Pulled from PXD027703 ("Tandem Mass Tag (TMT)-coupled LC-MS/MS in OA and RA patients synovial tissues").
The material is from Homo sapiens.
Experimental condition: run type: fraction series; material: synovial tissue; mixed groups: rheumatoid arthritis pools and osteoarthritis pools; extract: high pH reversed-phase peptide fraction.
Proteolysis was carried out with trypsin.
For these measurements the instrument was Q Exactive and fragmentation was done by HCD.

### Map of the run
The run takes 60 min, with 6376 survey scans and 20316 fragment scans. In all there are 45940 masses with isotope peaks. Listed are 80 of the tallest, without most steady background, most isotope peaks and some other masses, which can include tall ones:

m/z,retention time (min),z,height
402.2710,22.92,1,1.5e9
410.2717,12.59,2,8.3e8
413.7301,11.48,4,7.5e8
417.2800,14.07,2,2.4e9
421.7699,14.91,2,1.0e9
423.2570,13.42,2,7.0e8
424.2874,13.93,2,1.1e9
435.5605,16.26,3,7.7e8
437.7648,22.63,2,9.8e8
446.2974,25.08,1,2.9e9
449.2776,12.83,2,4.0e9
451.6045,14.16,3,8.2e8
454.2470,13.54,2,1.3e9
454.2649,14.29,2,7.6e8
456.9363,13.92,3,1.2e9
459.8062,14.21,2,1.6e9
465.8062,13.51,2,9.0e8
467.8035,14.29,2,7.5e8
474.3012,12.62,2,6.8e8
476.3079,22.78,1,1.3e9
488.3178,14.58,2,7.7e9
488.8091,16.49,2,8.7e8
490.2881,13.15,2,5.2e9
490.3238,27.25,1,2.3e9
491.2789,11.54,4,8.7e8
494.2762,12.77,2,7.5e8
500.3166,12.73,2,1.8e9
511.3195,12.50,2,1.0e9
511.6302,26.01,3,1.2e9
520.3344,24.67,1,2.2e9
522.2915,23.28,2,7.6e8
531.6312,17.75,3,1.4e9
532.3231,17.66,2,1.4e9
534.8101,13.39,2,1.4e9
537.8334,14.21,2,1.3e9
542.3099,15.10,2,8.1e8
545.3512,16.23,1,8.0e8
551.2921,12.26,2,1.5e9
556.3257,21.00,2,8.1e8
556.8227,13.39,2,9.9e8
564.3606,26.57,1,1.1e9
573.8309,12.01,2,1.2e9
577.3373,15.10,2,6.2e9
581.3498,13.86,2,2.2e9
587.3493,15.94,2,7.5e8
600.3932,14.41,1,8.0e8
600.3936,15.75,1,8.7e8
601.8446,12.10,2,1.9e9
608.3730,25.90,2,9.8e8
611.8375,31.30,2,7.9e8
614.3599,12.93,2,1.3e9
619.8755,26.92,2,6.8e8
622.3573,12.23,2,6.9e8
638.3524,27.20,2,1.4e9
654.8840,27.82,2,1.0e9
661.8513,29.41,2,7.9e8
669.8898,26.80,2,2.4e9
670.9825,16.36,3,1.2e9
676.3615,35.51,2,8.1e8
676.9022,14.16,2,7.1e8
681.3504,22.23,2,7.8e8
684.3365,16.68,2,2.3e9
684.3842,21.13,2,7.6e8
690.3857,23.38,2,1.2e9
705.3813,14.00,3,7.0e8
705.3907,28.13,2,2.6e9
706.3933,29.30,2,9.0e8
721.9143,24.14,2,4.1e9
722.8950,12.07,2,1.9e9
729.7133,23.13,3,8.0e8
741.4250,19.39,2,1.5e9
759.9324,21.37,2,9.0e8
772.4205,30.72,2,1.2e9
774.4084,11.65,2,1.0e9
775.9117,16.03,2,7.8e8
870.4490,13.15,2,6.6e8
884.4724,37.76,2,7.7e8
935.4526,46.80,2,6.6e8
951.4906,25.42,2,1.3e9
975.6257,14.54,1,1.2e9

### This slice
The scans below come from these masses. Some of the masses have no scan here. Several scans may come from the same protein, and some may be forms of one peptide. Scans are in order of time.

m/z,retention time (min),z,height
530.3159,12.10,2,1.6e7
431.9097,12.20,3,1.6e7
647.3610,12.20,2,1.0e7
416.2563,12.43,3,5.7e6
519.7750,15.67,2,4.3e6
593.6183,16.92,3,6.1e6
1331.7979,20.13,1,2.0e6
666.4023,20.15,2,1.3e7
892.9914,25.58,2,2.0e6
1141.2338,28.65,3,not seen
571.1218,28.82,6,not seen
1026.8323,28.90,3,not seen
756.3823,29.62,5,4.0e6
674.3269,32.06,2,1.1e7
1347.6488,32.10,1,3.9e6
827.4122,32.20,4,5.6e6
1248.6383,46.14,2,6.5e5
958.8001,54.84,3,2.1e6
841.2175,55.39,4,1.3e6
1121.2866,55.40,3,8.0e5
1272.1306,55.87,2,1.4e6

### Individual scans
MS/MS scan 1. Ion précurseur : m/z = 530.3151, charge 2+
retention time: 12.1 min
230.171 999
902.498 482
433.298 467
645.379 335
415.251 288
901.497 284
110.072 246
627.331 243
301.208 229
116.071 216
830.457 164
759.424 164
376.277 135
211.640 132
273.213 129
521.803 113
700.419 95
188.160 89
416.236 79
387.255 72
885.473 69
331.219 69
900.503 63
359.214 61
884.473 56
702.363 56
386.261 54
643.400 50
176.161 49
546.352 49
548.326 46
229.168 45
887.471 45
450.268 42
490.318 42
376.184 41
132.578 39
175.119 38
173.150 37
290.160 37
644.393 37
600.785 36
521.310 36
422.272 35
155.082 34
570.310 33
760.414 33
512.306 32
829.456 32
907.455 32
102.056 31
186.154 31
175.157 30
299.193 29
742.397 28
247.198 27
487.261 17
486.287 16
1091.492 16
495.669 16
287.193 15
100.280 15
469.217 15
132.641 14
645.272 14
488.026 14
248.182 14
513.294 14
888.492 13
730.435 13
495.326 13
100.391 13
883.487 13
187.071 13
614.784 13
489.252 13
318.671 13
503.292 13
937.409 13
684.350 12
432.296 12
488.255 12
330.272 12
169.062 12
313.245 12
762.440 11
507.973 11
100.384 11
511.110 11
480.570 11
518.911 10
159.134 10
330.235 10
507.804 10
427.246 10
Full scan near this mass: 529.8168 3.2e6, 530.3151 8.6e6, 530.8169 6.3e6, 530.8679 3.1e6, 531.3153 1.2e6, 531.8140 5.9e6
Possible peptides:
  [TMT6plex]-ADGGGPK[TMT6plex]	low
Interpreted peaks: {"tag ion": 230.171, "a1": 273.213, "b1": 301.208, "y1": 376.277, "b2": 416.236, "precursor-H2O²⁺": 521.310, "precursor-NH3²⁺": 521.803, "y5": 644.393, "b6": 684.350, "y6-NH3": 742.397, "y6": 759.424}

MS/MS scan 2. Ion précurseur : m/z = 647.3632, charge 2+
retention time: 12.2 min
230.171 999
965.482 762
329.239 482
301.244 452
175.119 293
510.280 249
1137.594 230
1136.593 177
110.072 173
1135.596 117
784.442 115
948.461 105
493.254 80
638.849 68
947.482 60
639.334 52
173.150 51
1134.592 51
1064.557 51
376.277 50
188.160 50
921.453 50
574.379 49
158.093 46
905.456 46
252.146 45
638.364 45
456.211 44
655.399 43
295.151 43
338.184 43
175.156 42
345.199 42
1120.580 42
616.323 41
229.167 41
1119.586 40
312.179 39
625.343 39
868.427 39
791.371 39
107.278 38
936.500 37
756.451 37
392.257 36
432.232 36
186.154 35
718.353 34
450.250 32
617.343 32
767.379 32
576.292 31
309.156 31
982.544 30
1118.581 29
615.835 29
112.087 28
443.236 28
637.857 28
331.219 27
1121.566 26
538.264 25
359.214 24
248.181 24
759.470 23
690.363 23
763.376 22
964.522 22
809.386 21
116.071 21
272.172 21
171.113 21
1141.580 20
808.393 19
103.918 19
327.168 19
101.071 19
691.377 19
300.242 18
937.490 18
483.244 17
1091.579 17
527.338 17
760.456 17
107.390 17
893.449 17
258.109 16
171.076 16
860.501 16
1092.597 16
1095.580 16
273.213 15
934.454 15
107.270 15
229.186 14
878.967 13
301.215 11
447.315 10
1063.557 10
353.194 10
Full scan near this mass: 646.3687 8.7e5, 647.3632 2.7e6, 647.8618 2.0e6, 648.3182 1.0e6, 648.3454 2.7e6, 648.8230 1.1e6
Possible peptides:
  [TMT6plex]-VPTQEPTHR	very high
Interpreted peaks: {"immonium Q": 101.071, "immonium H": 110.072, "immonium R-NH3": 112.087, "y1-NH3": 158.093, "y1": 175.119, "tag ion": 230.171, "int QE": 258.109, "y2-NH3": 295.151, "a1": 301.244, "int PTQ-H2O": 309.156, "y2": 312.179, "int PTQ": 327.168, "b1": 329.239, "int PTQE": 456.211, "y8²⁺": 483.244, "y4-NH3": 493.254, "y4": 510.280, "b3": 527.338, "precursor-NH3²⁺": 638.849, "b4": 655.399, "a5": 756.451, "y6": 767.379, "b5": 784.442, "y7": 868.427, "y8-NH3": 948.461, "y8": 965.482, "b7": 982.544}

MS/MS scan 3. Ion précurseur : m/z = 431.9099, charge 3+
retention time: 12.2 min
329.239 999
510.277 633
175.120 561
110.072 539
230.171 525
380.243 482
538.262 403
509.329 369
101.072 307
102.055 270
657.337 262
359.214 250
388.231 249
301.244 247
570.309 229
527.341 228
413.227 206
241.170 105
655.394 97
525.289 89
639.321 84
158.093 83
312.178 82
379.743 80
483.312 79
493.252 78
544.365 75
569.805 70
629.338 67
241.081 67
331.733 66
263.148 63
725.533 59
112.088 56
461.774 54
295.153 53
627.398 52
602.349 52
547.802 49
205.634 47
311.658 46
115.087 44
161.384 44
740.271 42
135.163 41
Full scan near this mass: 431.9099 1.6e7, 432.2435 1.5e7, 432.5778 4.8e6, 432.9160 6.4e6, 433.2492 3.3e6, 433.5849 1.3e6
The same neutral mass as scan 2, at another charge and at about the same time. Shared peaks include scan 2's b1, b3, b4, y1, y2 and y4.
Possible peptides:
  [TMT6plex]-VPTQEPTHR	very high
Interpreted peaks: {"immonium Q": 101.072, "immonium E": 102.055, "immonium H": 110.072, "immonium R-NH3": 112.088, "y1-NH3": 158.093, "y1": 175.120, "tag ion": 230.171, "y2-NH3": 295.153, "a1": 301.244, "y2": 312.178, "b1": 329.239, "y3": 413.227, "y4-NH3": 493.252, "b3-H2O": 509.329, "y4": 510.277, "b3": 527.341, "y5": 639.321, "b4": 655.394}

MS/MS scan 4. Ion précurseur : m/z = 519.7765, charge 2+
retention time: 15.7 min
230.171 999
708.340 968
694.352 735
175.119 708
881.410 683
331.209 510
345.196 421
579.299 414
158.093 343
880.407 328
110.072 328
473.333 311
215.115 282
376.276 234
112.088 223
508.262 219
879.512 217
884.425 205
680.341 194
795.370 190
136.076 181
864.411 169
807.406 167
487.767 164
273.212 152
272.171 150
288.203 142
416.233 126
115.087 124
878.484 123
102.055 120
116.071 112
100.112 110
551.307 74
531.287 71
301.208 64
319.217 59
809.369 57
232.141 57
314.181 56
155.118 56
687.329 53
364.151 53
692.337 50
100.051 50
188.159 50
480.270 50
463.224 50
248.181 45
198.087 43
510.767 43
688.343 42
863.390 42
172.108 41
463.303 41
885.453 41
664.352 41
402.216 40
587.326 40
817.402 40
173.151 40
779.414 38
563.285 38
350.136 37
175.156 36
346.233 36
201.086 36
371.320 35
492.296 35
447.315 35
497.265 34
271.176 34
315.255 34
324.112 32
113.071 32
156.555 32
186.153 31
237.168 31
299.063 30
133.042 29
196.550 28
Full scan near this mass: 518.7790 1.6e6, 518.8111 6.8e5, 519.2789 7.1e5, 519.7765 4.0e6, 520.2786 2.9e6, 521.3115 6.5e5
Possible peptides:
  [TMT6plex]-DYAEVGR	very high
Interpreted peaks: {"immonium E": 102.055, "immonium R-NH3": 112.088, "immonium Y": 136.076, "y1-NH3": 158.093, "y1": 175.119, "int AE": 201.086, "y2-NH3": 215.115, "tag ion": 230.171, "y2": 232.141, "y3-NH3": 314.181, "y3": 331.209, "b1": 345.196, "int YAE": 364.151, "a2": 480.270, "b2": 508.262, "precursor-H2O²⁺": 510.767, "y5": 531.287, "a3": 551.307, "b3": 579.299, "a4": 680.341, "y6": 694.352, "b4": 708.340, "a5": 779.414, "b5": 807.406}

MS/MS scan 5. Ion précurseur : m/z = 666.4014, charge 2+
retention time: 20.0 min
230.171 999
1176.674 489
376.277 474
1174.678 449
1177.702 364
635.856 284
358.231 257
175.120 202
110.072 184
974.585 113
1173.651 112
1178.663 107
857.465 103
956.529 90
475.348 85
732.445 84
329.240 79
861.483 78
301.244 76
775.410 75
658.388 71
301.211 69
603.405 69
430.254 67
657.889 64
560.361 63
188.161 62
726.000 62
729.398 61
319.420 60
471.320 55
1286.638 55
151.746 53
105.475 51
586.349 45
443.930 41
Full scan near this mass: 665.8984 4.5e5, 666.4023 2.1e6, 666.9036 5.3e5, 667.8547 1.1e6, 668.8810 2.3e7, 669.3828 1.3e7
Possible peptides:
  [TMT6plex]-QLEEQVK[TMT6plex]	very high
Interpreted peaks: {"tag ion": 230.171, "b1": 358.231, "y1": 376.277, "b2": 471.320, "y2": 475.348, "y3": 603.405, "precursor-NH3²⁺": 657.889, "precursor-NH3²⁺ iso1": 658.388, "b4": 729.398, "y4": 732.445, "b5": 857.465, "y5": 861.483, "b6": 956.529, "y6": 974.585}

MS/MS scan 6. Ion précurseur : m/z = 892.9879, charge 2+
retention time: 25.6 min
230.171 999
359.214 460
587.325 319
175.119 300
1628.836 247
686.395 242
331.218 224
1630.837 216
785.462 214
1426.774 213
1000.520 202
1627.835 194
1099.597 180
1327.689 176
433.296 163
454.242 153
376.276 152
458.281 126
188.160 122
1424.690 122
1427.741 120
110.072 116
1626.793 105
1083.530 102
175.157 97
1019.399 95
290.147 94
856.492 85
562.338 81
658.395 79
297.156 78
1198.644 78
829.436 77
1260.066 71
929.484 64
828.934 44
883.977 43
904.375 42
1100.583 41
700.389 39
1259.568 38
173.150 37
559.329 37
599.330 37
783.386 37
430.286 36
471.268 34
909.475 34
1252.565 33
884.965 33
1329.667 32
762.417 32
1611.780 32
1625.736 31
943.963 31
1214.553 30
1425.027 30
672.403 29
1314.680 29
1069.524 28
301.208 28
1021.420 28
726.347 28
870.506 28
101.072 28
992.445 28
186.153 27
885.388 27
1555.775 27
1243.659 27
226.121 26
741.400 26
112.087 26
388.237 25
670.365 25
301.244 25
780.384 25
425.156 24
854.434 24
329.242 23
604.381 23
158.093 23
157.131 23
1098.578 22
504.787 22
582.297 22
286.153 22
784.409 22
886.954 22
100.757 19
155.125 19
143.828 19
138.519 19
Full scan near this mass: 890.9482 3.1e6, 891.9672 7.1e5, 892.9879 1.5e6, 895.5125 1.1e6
Possible peptides:
  [TMT6plex]-EVEVVASTAAGAPAQR	very high
Interpreted peaks: {"immonium Q": 101.072, "immonium R-NH3": 112.087, "y1-NH3": 158.093, "y1": 175.119, "int GAP": 226.121, "tag ion": 230.171, "y2-NH3": 286.153, "int PAQ": 297.156, "a1": 331.218, "b1": 359.214, "a2": 430.286, "y4-NH3": 454.242, "b2": 458.281, "y4": 471.268, "a3": 559.329, "y6-NH3": 582.297, "b3": 587.325, "y6": 599.330, "a4": 658.395, "y7": 670.365, "b4": 686.395, "y8": 741.400, "b5": 785.462, "b6": 856.492, "precursor-H2O²⁺": 883.977, "y10": 929.484, "y11": 1000.520, "y12": 1099.597, "y13": 1198.644, "b11": 1243.659, "y14": 1327.689, "y15": 1426.774}

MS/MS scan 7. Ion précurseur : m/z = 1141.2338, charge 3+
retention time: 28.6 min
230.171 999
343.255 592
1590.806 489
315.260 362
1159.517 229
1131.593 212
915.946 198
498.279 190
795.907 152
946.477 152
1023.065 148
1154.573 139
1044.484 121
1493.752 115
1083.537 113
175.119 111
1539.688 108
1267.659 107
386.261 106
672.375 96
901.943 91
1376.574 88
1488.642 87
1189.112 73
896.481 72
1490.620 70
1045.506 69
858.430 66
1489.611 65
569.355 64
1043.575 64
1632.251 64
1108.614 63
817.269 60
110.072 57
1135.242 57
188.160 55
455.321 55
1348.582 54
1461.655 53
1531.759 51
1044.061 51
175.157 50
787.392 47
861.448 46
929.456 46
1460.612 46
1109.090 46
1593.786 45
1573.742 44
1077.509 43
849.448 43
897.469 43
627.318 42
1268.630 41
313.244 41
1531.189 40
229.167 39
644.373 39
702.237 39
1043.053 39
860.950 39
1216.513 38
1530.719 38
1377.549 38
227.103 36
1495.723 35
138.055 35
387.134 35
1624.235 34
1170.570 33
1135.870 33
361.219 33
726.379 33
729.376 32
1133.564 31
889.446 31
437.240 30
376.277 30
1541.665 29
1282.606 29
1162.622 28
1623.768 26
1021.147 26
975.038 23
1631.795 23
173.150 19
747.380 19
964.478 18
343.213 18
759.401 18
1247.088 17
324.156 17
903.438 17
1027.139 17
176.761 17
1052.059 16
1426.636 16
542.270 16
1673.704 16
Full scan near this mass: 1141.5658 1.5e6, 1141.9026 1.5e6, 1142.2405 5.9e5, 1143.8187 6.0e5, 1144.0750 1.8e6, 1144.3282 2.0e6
Possible peptides:
  [TMT6plex]-LPEC[Carbamidomethyl]EADDGC[Carbamidomethyl]PK[TMT6plex]PPEIAHGYVEHSVR selected as M+1	very high
Interpreted peaks: {"immonium H": 110.072, "y1": 175.119, "int PE": 227.103, "tag ion": 230.171, "a1": 315.260, "int PPE": 324.156, "y3-H2O": 343.213, "b1": 343.255, "y3": 361.219, "int PEC[Carbamidomethyl]": 387.134, "int PPEI": 437.240, "int PK[TMT6plex]": 455.321, "y4": 498.279, "y9²⁺": 542.270, "b3": 569.355, "y5": 627.318, "int GC[Carbamidomethyl]PK[TMT6plex]": 672.375, "int PEC[Carbamidomethyl]EAD": 702.237, "y6": 726.379, "b4": 729.376, "y13²⁺": 747.380, "y14-NH3²⁺": 787.392, "y14²⁺": 795.907, "b5": 858.430, "y7": 889.446, "b12²⁺": 915.946, "b6": 929.456, "y8": 946.477, "b13²⁺": 964.478, "y16²⁺": 1023.065, "b7": 1044.484, "b15²⁺": 1077.509, "y9": 1083.537, "y18²⁺": 1131.593, "precursor-NH3³⁺": 1135.242, "y10": 1154.573, "b8": 1159.517, "y19²⁺": 1189.112, "b9": 1216.513, "y11": 1267.659, "a10": 1348.582, "b10": 1376.574, "y13": 1493.752, "b23²⁺": 1530.719, "y25-NH3²⁺": 1531.189, "y25²⁺": 1539.688, "y14": 1590.806, "b25²⁺": 1623.768}

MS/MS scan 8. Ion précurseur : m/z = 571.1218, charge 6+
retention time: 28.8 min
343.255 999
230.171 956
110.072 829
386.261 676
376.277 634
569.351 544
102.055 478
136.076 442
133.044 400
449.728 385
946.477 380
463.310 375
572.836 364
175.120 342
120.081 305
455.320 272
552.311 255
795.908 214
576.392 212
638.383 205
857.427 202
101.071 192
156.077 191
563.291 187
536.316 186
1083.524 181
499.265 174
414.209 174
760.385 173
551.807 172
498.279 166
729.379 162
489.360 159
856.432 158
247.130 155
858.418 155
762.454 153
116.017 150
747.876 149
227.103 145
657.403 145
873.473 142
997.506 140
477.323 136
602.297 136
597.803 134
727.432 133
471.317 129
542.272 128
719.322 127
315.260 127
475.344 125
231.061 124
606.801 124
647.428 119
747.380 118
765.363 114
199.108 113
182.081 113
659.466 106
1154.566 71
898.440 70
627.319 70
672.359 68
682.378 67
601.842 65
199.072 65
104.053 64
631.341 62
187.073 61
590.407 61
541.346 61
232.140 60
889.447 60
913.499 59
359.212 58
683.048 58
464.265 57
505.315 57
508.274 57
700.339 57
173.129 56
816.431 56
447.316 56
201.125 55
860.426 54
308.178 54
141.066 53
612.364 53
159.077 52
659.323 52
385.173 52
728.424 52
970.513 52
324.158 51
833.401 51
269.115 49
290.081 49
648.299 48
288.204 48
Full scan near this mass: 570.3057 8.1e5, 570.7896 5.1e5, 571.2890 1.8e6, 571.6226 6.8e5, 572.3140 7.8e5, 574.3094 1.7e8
Possible peptides:
  [TMT6plex]-LPEC[Carbamidomethyl]EADDGC[Carbamidomethyl]PK[TMT6plex]PPEIAHGYVEHSVR selected as M+1	very high
Interpreted peaks: {"immonium E": 102.055, "immonium H": 110.072, "immonium C(cam)": 133.044, "immonium Y": 136.076, "y1": 175.120, "tag ion": 230.171, "a1": 315.260, "int PPE": 324.158, "b1": 343.255, "y4": 498.279, "int PPEIA": 508.274, "y9²⁺": 542.272, "b3": 569.351, "y5": 627.319, "y16³⁺": 682.378, "b4": 729.379, "y13²⁺": 747.380, "y13²⁺ iso1": 747.876, "y14²⁺": 795.908, "b5": 858.418, "y7": 889.447, "y8": 946.477, "y9": 1083.524, "y10": 1154.566}

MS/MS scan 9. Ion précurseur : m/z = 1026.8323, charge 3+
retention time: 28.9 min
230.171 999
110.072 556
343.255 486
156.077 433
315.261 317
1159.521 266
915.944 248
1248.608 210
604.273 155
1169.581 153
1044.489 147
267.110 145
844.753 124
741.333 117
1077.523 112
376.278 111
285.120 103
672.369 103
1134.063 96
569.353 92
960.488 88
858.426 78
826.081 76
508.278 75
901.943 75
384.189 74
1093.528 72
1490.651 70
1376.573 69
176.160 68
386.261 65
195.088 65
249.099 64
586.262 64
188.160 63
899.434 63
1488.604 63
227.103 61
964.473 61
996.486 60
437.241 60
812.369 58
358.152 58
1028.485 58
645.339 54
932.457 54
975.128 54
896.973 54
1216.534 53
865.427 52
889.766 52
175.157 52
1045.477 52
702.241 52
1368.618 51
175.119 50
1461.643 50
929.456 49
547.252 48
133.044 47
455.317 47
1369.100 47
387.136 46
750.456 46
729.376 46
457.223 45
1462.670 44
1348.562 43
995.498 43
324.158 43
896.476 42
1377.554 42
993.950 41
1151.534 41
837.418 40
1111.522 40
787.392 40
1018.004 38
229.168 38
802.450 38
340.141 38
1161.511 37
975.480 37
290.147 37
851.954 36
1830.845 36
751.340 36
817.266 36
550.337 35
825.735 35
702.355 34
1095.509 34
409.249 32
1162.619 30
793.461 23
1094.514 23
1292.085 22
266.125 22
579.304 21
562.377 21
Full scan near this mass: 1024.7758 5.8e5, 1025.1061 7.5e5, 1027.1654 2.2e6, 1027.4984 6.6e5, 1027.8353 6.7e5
Possible peptides:
  [TMT6plex]-LPEC[Carbamidomethyl]EADDGC[Carbamidomethyl]PK[TMT6plex]PPEIAHGYVEH	very high
Interpreted peaks: {"immonium H": 110.072, "immonium C(cam)": 133.044, "y1": 156.077, "int HG": 195.088, "int PE": 227.103, "tag ion": 230.171, "int AHG": 266.125, "y2-H2O": 267.110, "y2": 285.120, "a1": 315.261, "int PPE": 324.158, "b1": 343.255, "int HGY": 358.152, "y3": 384.189, "int PEC[Carbamidomethyl]": 387.136, "int PPEI": 437.241, "int PK[TMT6plex]": 455.317, "int HGYV": 457.223, "int PPEIA": 508.278, "y4": 547.252, "b3": 569.353, "y5-H2O": 586.262, "y5": 604.273, "int PPEIAH": 645.339, "int GC[Carbamidomethyl]PK[TMT6plex]": 672.369, "int PEC[Carbamidomethyl]EAD": 702.241, "b4": 729.376, "y6": 741.333, "y7": 812.369, "y13²⁺": 851.954, "b5": 858.426, "b12²⁺": 915.944, "b6": 929.456, "y15²⁺": 960.488, "b13²⁺": 964.473, "y16²⁺": 1018.004, "b7": 1044.489, "b15²⁺": 1077.523, "b16²⁺": 1134.063, "b8": 1159.521, "b17²⁺": 1169.581, "b9": 1216.534, "y11": 1248.608, "y22²⁺": 1368.618, "b10": 1376.573}

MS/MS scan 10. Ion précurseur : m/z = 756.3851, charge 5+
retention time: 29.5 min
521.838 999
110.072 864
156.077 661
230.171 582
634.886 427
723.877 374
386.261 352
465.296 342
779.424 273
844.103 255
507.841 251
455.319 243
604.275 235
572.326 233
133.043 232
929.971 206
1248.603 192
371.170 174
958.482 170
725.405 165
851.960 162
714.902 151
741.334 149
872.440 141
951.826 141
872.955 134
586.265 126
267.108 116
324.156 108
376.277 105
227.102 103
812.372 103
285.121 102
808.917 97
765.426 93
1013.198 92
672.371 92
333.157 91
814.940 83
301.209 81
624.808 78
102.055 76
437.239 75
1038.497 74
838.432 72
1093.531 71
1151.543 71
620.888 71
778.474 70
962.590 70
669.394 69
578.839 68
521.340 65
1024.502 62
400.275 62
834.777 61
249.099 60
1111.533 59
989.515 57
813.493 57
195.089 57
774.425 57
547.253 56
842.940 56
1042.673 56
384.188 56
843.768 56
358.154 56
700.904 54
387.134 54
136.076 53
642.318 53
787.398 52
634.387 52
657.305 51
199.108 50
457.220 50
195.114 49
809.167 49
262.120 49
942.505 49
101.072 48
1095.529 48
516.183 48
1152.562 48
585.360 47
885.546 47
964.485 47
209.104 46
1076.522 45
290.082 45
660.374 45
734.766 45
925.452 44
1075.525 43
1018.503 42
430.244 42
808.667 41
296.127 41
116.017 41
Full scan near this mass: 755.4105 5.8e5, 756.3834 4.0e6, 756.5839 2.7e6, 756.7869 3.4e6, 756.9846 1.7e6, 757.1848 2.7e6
Compared with scan 9, the neutral mass is about 699.41 Da heavier. Shared peaks include scan 9's y2, y3, y4, y5, y6, y7, y11 and y13²⁺. Moved by the same mass: that scan's b1 to 1042.673 (b6 here).
Possible peptides:
  [TMT6plex]-AVGDK[TMT6plex]LPEC[Carbamidomethyl]EADDGC[Carbamidomethyl]PK[TMT6plex]PPEIAHGYVEH	very high
Interpreted peaks: {"immonium E": 102.055, "immonium H": 110.072, "immonium C(cam)": 133.043, "immonium Y": 136.076, "y1": 156.077, "int HG": 195.089, "int PP": 195.114, "int PE-CO": 199.108, "int AH": 209.104, "int PE": 227.102, "tag ion": 230.171, "y2-H2O": 267.108, "y2": 285.121, "int EC[Carbamidomethyl]": 290.082, "b1": 301.209, "int PPE": 324.156, "int HGY": 358.154, "y6²⁺": 371.170, "y3": 384.188, "int PEC[Carbamidomethyl]": 387.134, "b2": 400.275, "int PPEI": 437.239, "int PK[TMT6plex]": 455.319, "int HGYV": 457.220, "b5²⁺": 465.296, "b6²⁺": 521.838, "y4": 547.253, "b4": 572.326, "y5-H2O": 586.265, "y5": 604.275, "y11²⁺": 624.808, "b8²⁺": 634.886, "int GC[Carbamidomethyl]PK[TMT6plex]": 672.371, "b9²⁺": 714.902, "y6": 741.334, "int PK[TMT6plex]PPE": 778.474, "b10²⁺": 779.424, "y7": 812.372, "b11²⁺": 814.940, "b17³⁺": 844.103, "y13²⁺": 851.960, "y8": 925.452, "b13²⁺": 929.971, "b20³⁺": 951.826, "b14²⁺": 958.482, "b21³⁺": 989.515, "b22³⁺": 1013.198, "b15²⁺": 1038.497, "b6": 1042.673, "y17²⁺": 1075.525, "y10": 1151.543, "y11": 1248.603}

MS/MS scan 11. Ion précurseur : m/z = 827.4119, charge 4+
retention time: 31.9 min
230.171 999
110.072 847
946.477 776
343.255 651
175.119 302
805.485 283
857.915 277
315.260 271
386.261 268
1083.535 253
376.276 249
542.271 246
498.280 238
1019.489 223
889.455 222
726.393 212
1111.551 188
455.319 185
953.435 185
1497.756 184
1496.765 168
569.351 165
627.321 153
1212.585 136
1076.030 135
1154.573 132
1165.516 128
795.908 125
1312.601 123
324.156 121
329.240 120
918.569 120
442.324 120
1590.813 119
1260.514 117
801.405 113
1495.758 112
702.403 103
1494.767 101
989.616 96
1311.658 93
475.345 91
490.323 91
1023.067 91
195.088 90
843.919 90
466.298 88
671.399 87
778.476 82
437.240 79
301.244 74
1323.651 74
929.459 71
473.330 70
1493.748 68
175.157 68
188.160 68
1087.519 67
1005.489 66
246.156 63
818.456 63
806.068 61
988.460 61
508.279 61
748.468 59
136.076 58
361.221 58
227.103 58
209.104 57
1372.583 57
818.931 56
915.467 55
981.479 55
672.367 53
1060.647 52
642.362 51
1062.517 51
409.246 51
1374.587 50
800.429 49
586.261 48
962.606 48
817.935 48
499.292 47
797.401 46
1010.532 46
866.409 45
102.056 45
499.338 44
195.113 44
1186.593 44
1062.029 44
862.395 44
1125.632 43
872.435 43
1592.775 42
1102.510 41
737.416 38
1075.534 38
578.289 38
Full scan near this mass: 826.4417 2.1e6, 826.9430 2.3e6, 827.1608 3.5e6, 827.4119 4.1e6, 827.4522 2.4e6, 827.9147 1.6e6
Possible peptides:
  [TMT6plex]-LPECEADDGCPK[TMT6plex]PPEIAHGYVEHSVR	very high
Interpreted peaks: {"immonium E": 102.056, "immonium H": 110.072, "immonium Y": 136.076, "y1": 175.119, "int HG": 195.088, "int PP": 195.113, "int AH": 209.104, "int PE": 227.103, "tag ion": 230.171, "a1": 315.260, "int PPE": 324.156, "b1": 343.255, "y3": 361.221, "int PPEI": 437.240, "int PK[TMT6plex]": 455.319, "y4": 498.280, "int PPEIA": 508.279, "y9²⁺": 542.271, "b3": 569.351, "y5": 627.321, "b4": 672.367, "y6": 726.393, "y14²⁺": 795.908, "b5": 801.405, "b6": 872.435, "y7": 889.455, "y8-NH3": 929.459, "y8": 946.477, "y16²⁺": 1023.067, "y9": 1083.535, "y10": 1154.573, "y13": 1493.748, "y14": 1590.813}

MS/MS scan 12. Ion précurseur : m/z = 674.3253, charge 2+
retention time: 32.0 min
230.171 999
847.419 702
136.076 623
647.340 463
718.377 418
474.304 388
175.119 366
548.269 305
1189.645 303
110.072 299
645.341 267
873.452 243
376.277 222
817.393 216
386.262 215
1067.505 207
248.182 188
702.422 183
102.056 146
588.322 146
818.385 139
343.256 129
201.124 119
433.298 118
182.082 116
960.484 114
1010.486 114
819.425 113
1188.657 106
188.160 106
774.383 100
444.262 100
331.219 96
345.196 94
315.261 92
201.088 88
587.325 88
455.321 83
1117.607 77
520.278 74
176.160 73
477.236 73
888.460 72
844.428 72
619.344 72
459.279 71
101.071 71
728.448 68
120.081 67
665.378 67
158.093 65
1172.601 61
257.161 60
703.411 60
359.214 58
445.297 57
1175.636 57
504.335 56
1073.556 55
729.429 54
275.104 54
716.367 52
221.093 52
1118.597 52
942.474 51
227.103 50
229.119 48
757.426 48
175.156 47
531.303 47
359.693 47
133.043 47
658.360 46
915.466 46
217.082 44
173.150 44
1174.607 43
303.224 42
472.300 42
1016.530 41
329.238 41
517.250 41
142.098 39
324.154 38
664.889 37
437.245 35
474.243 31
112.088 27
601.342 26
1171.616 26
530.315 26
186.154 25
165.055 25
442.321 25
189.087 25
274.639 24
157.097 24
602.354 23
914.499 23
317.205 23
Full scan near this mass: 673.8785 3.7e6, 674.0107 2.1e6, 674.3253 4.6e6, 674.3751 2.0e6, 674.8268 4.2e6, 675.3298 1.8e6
Possible peptides:
  [TMT6plex]-SC[Carbamidomethyl]AVAEYGVY	very high
Interpreted peaks: {"immonium E": 102.056, "immonium C(cam)": 133.043, "immonium Y": 136.076, "y1": 182.082, "tag ion": 230.171, "b1": 317.205, "b2": 477.236, "a3": 520.278, "b3": 548.269, "a4": 619.344, "b4": 647.340, "b5": 718.377, "a6": 819.425, "b6": 847.419, "b7": 1010.486, "b8": 1067.505}

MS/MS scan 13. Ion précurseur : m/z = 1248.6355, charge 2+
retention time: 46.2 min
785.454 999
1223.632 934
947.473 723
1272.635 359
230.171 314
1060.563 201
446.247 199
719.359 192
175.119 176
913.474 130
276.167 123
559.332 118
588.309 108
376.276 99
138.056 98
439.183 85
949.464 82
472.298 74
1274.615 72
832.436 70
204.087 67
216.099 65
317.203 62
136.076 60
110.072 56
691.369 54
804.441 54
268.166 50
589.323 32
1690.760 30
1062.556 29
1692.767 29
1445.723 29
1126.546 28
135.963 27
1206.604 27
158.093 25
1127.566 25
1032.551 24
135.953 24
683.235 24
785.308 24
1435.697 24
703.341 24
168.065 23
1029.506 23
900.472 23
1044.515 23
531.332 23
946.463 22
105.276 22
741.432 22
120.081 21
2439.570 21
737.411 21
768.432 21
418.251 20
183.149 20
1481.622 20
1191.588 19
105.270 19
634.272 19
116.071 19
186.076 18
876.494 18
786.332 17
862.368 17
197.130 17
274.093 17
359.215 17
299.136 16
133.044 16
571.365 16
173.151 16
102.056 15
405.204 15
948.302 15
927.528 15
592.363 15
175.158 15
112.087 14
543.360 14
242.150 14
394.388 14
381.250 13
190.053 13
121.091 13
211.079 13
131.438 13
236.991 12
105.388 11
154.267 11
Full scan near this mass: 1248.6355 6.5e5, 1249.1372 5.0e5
Possible peptides:
  [TMT6plex]-SELC[Carbamidomethyl]LDLPDPPEDPVALETR selected as M+1	very high
Interpreted peaks: {"immonium E": 102.056, "immonium R-NH3": 112.087, "immonium C(cam)": 133.044, "y1-NH3": 158.093, "y1": 175.119, "int PV": 197.130, "tag ion": 230.171, "int PVA": 268.166, "y2": 276.167, "b1": 317.203, "int PVAL": 381.250, "y3": 405.204, "a2": 418.251, "int DPPE": 439.183, "b2": 446.247, "a3": 531.332, "b3": 559.332, "y5": 589.323, "a4": 691.369, "b4": 719.359, "y7-NH3": 768.432, "y7": 785.454, "b5": 832.436, "y8": 900.472, "b6": 947.473, "y9": 1029.506, "b7": 1060.563, "y11-NH3": 1206.604, "y11": 1223.632, "b9": 1272.635, "y13": 1435.697, "b13-H2O": 1692.767}

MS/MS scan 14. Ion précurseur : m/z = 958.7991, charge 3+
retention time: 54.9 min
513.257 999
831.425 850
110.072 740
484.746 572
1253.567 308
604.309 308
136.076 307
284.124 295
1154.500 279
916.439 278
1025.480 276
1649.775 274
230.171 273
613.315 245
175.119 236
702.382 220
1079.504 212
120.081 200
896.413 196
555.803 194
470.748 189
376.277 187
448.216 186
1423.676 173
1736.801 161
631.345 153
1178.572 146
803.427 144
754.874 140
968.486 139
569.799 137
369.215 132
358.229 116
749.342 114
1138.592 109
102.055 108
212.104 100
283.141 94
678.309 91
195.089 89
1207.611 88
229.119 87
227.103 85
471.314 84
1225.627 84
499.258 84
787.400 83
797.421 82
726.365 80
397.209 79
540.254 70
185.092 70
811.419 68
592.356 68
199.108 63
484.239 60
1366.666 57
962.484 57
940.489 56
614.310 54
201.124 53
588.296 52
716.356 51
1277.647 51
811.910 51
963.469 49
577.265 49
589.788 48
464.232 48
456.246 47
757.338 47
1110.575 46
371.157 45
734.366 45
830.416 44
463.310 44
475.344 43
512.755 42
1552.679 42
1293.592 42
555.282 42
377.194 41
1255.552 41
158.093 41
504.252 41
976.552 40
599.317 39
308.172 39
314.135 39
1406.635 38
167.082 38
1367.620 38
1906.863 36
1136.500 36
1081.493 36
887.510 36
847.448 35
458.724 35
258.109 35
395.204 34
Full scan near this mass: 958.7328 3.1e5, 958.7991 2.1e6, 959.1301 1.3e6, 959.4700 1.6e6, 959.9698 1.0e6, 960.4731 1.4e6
Possible peptides:
  [TMT6plex]-QLC[Carbamidomethyl]AEHGISPEGIVEEFATEGTDR	very high
Interpreted peaks: {"immonium E": 102.055, "immonium H": 110.072, "immonium F": 120.081, "y1-NH3": 158.093, "int SP-H2O": 167.082, "y1": 175.119, "int SP": 185.092, "int HG": 195.089, "int PE-CO": 199.108, "int IS": 201.124, "int PE": 227.103, "int VE": 229.119, "tag ion": 230.171, "int PEG": 284.124, "int HGI": 308.172, "int SPE": 314.135, "b1": 358.229, "int SPEG": 371.157, "int HGIS": 395.204, "int PEGI": 397.209, "y4": 448.216, "b2": 471.314, "b6²⁺": 484.746, "b7-H2O²⁺": 504.252, "b7²⁺": 513.257, "b8²⁺": 569.799, "y5": 577.265, "b9-H2O²⁺": 604.309, "b9²⁺": 613.315, "b3": 631.345, "y6": 678.309, "b4": 702.382, "b11²⁺": 726.365, "y7": 749.342, "b12²⁺": 754.874, "a5": 803.427, "b13²⁺": 811.419, "b5": 831.425, "y8": 896.413, "y17-H2O²⁺": 916.439, "a6": 940.489, "b6": 968.486, "b8": 1138.592, "y10": 1154.500, "b9-H2O": 1207.611, "b9": 1225.627, "y11": 1253.567, "y13-NH3": 1406.635, "y13": 1423.676, "y15": 1649.775, "y16": 1736.801}

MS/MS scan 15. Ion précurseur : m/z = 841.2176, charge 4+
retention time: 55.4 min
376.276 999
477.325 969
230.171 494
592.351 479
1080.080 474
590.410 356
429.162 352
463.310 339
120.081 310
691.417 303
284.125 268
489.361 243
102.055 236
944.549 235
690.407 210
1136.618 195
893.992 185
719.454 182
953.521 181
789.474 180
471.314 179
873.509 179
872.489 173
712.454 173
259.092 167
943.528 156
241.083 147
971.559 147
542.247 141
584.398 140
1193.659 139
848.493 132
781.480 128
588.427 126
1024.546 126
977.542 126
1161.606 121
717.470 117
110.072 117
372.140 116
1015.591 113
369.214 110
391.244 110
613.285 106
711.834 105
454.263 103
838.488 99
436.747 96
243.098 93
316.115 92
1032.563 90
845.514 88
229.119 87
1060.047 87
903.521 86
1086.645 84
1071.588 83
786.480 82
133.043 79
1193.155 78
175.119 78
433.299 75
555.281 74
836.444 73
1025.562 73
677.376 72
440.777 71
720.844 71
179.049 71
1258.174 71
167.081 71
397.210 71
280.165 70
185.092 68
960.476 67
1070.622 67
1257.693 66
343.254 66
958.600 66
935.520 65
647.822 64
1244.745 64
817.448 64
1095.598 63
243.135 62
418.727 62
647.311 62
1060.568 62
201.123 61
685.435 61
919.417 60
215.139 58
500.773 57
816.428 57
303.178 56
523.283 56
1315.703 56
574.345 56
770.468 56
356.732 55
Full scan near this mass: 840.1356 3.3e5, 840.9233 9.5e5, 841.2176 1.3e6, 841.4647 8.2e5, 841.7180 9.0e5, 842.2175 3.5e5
Possible peptides:
  [TMT6plex]-LQIQC[Carbamidomethyl]VVEDDK[TMT6plex]VGTDLLEEEITK[TMT6plex]	very high
Interpreted peaks: {"immonium E": 102.055, "immonium C(cam)": 133.043, "tag ion": 230.171, "b1": 343.254, "y1": 376.276, "b2": 471.314, "y2": 477.325, "b3": 584.398, "y3": 590.410, "b4": 712.454, "y4": 719.454, "y5": 848.493, "b5": 872.489, "b11²⁺": 893.992, "b12²⁺": 943.528, "b6": 971.559, "y6": 977.542, "b7": 1070.622, "b15²⁺": 1080.080, "b16²⁺": 1136.618, "b17²⁺": 1193.155, "b17²⁺ iso1": 1193.659, "b18²⁺": 1257.693}

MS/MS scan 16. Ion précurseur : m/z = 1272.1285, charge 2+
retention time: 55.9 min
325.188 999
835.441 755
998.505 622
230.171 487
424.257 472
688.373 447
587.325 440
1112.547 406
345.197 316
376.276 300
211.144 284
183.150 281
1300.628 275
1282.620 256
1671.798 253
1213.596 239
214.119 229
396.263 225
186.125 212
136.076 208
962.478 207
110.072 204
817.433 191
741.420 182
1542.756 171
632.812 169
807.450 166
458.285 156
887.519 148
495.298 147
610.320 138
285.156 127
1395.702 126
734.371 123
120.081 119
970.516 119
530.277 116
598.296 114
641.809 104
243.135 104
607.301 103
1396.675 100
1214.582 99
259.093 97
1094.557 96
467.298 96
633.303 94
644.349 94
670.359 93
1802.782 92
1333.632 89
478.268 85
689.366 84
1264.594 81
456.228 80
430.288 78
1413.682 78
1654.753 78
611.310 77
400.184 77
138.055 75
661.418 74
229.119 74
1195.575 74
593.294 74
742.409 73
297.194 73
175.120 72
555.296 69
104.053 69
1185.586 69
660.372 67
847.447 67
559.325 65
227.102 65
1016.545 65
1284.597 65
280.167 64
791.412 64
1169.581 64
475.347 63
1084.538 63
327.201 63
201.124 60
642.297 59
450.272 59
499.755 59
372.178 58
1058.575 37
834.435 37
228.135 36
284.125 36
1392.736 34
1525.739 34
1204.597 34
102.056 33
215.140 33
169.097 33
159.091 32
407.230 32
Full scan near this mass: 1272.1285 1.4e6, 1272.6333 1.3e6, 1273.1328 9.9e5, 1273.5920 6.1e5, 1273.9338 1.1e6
Possible peptides:
  [TMT6plex]-DIETFYNTSIEEMPLNVADL	very high
Interpreted peaks: {"immonium E": 102.056, "immonium M": 104.053, "immonium F": 120.081, "immonium Y": 136.076, "int PL-CO": 183.150, "int NV-CO": 186.125, "int SI": 201.124, "int PL": 211.144, "int NV": 214.119, "int IE-CO": 215.140, "int LN": 228.135, "y2-H2O": 229.119, "tag ion": 230.171, "int IE": 243.135, "int EE": 259.093, "int NVA": 285.156, "int PLN": 325.188, "int LNV": 327.201, "b1": 345.197, "int IEE": 372.178, "int NVAD": 400.184, "int PLNV": 424.257, "a2": 430.288, "int MPLN": 456.228, "b2": 458.285, "a3": 559.325, "b3": 587.325, "int PLNVAD": 610.320, "b4-H2O": 670.359, "b4": 688.373, "y7": 741.420, "a5": 807.450, "b5-H2O": 817.433, "b5": 835.441, "a6": 970.516, "b6": 998.505, "b7": 1112.547, "b8-H2O": 1195.575, "b8": 1213.596, "b9-H2O": 1282.620, "b9": 1300.628, "b10-H2O": 1395.702, "b10-NH3": 1396.675, "b11-NH3": 1525.739, "b11": 1542.756, "b12": 1671.798}

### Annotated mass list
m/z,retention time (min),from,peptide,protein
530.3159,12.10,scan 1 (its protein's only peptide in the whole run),[TMT6plex]-ADGGGPK[TMT6plex] (uncertain),"TMEM245, if the peptide is right (rests on one peptide)"
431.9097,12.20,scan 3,[TMT6plex]-VPTQEPTHR,KANK2
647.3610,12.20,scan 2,[TMT6plex]-VPTQEPTHR,KANK2
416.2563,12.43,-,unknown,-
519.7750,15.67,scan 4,[TMT6plex]-DYAEVGR,HP
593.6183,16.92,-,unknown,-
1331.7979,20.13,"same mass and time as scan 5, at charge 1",[TMT6plex]-QLEEQVK[TMT6plex],KANK2
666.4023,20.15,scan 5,[TMT6plex]-QLEEQVK[TMT6plex],KANK2
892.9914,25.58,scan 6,[TMT6plex]-EVEVVASTAAGAPAQR,KANK2
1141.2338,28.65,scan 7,[TMT6plex]-LPEC[Carbamidomethyl]EADDGC[Carbamidomethyl]PK[TMT6plex]PPEIAHGYVEHSVR selected as M+1,HP
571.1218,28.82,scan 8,[TMT6plex]-LPEC[Carbamidomethyl]EADDGC[Carbamidomethyl]PK[TMT6plex]PPEIAHGYVEHSVR selected as M+1,HP
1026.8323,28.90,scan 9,[TMT6plex]-LPEC[Carbamidomethyl]EADDGC[Carbamidomethyl]PK[TMT6plex]PPEIAHGYVEH,HP
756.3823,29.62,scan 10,[TMT6plex]-AVGDK[TMT6plex]LPEC[Carbamidomethyl]EADDGC[Carbamidomethyl]PK[TMT6plex]PPEIAHGYVEH,HP
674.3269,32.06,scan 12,[TMT6plex]-SC[Carbamidomethyl]AVAEYGVY,HP (or a close relative)
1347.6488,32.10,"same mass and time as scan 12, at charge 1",[TMT6plex]-SC[Carbamidomethyl]AVAEYGVY,HP (or a close relative)
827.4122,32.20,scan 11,[TMT6plex]-LPECEADDGCPK[TMT6plex]PPEIAHGYVEHSVR,HP
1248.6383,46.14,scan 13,[TMT6plex]-SELC[Carbamidomethyl]LDLPDPPEDPVALETR selected as M+1,KANK2
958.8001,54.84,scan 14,[TMT6plex]-QLC[Carbamidomethyl]AEHGISPEGIVEEFATEGTDR,TUBG2 (or a close relative)
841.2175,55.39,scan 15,[TMT6plex]-LQIQC[Carbamidomethyl]VVEDDK[TMT6plex]VGTDLLEEEITK[TMT6plex],EEF1D
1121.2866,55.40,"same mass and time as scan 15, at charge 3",[TMT6plex]-LQIQC[Carbamidomethyl]VVEDDK[TMT6plex]VGTDLLEEEITK[TMT6plex],EEF1D
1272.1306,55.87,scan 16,[TMT6plex]-DIETFYNTSIEEMPLNVADL,EIF4A1

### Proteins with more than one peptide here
- Scans 2, 3, 5, 6 and 13: 4 peptides of KN motif and ankyrin repeat domain-containing protein 2 (KANK2, Q63ZY3). These scans cover residues 201-207, 246-265, 338-353 and 447-455 of its 851 residues.
- Scans 4, 7, 8, 9, 10, 11 and 12: 5 peptides of Haptoglobin (HP, P00738). These scans cover residues 78-108, 271-277 and 380-389 of its 406 residues. 1 of the peptides could also come from a close relative.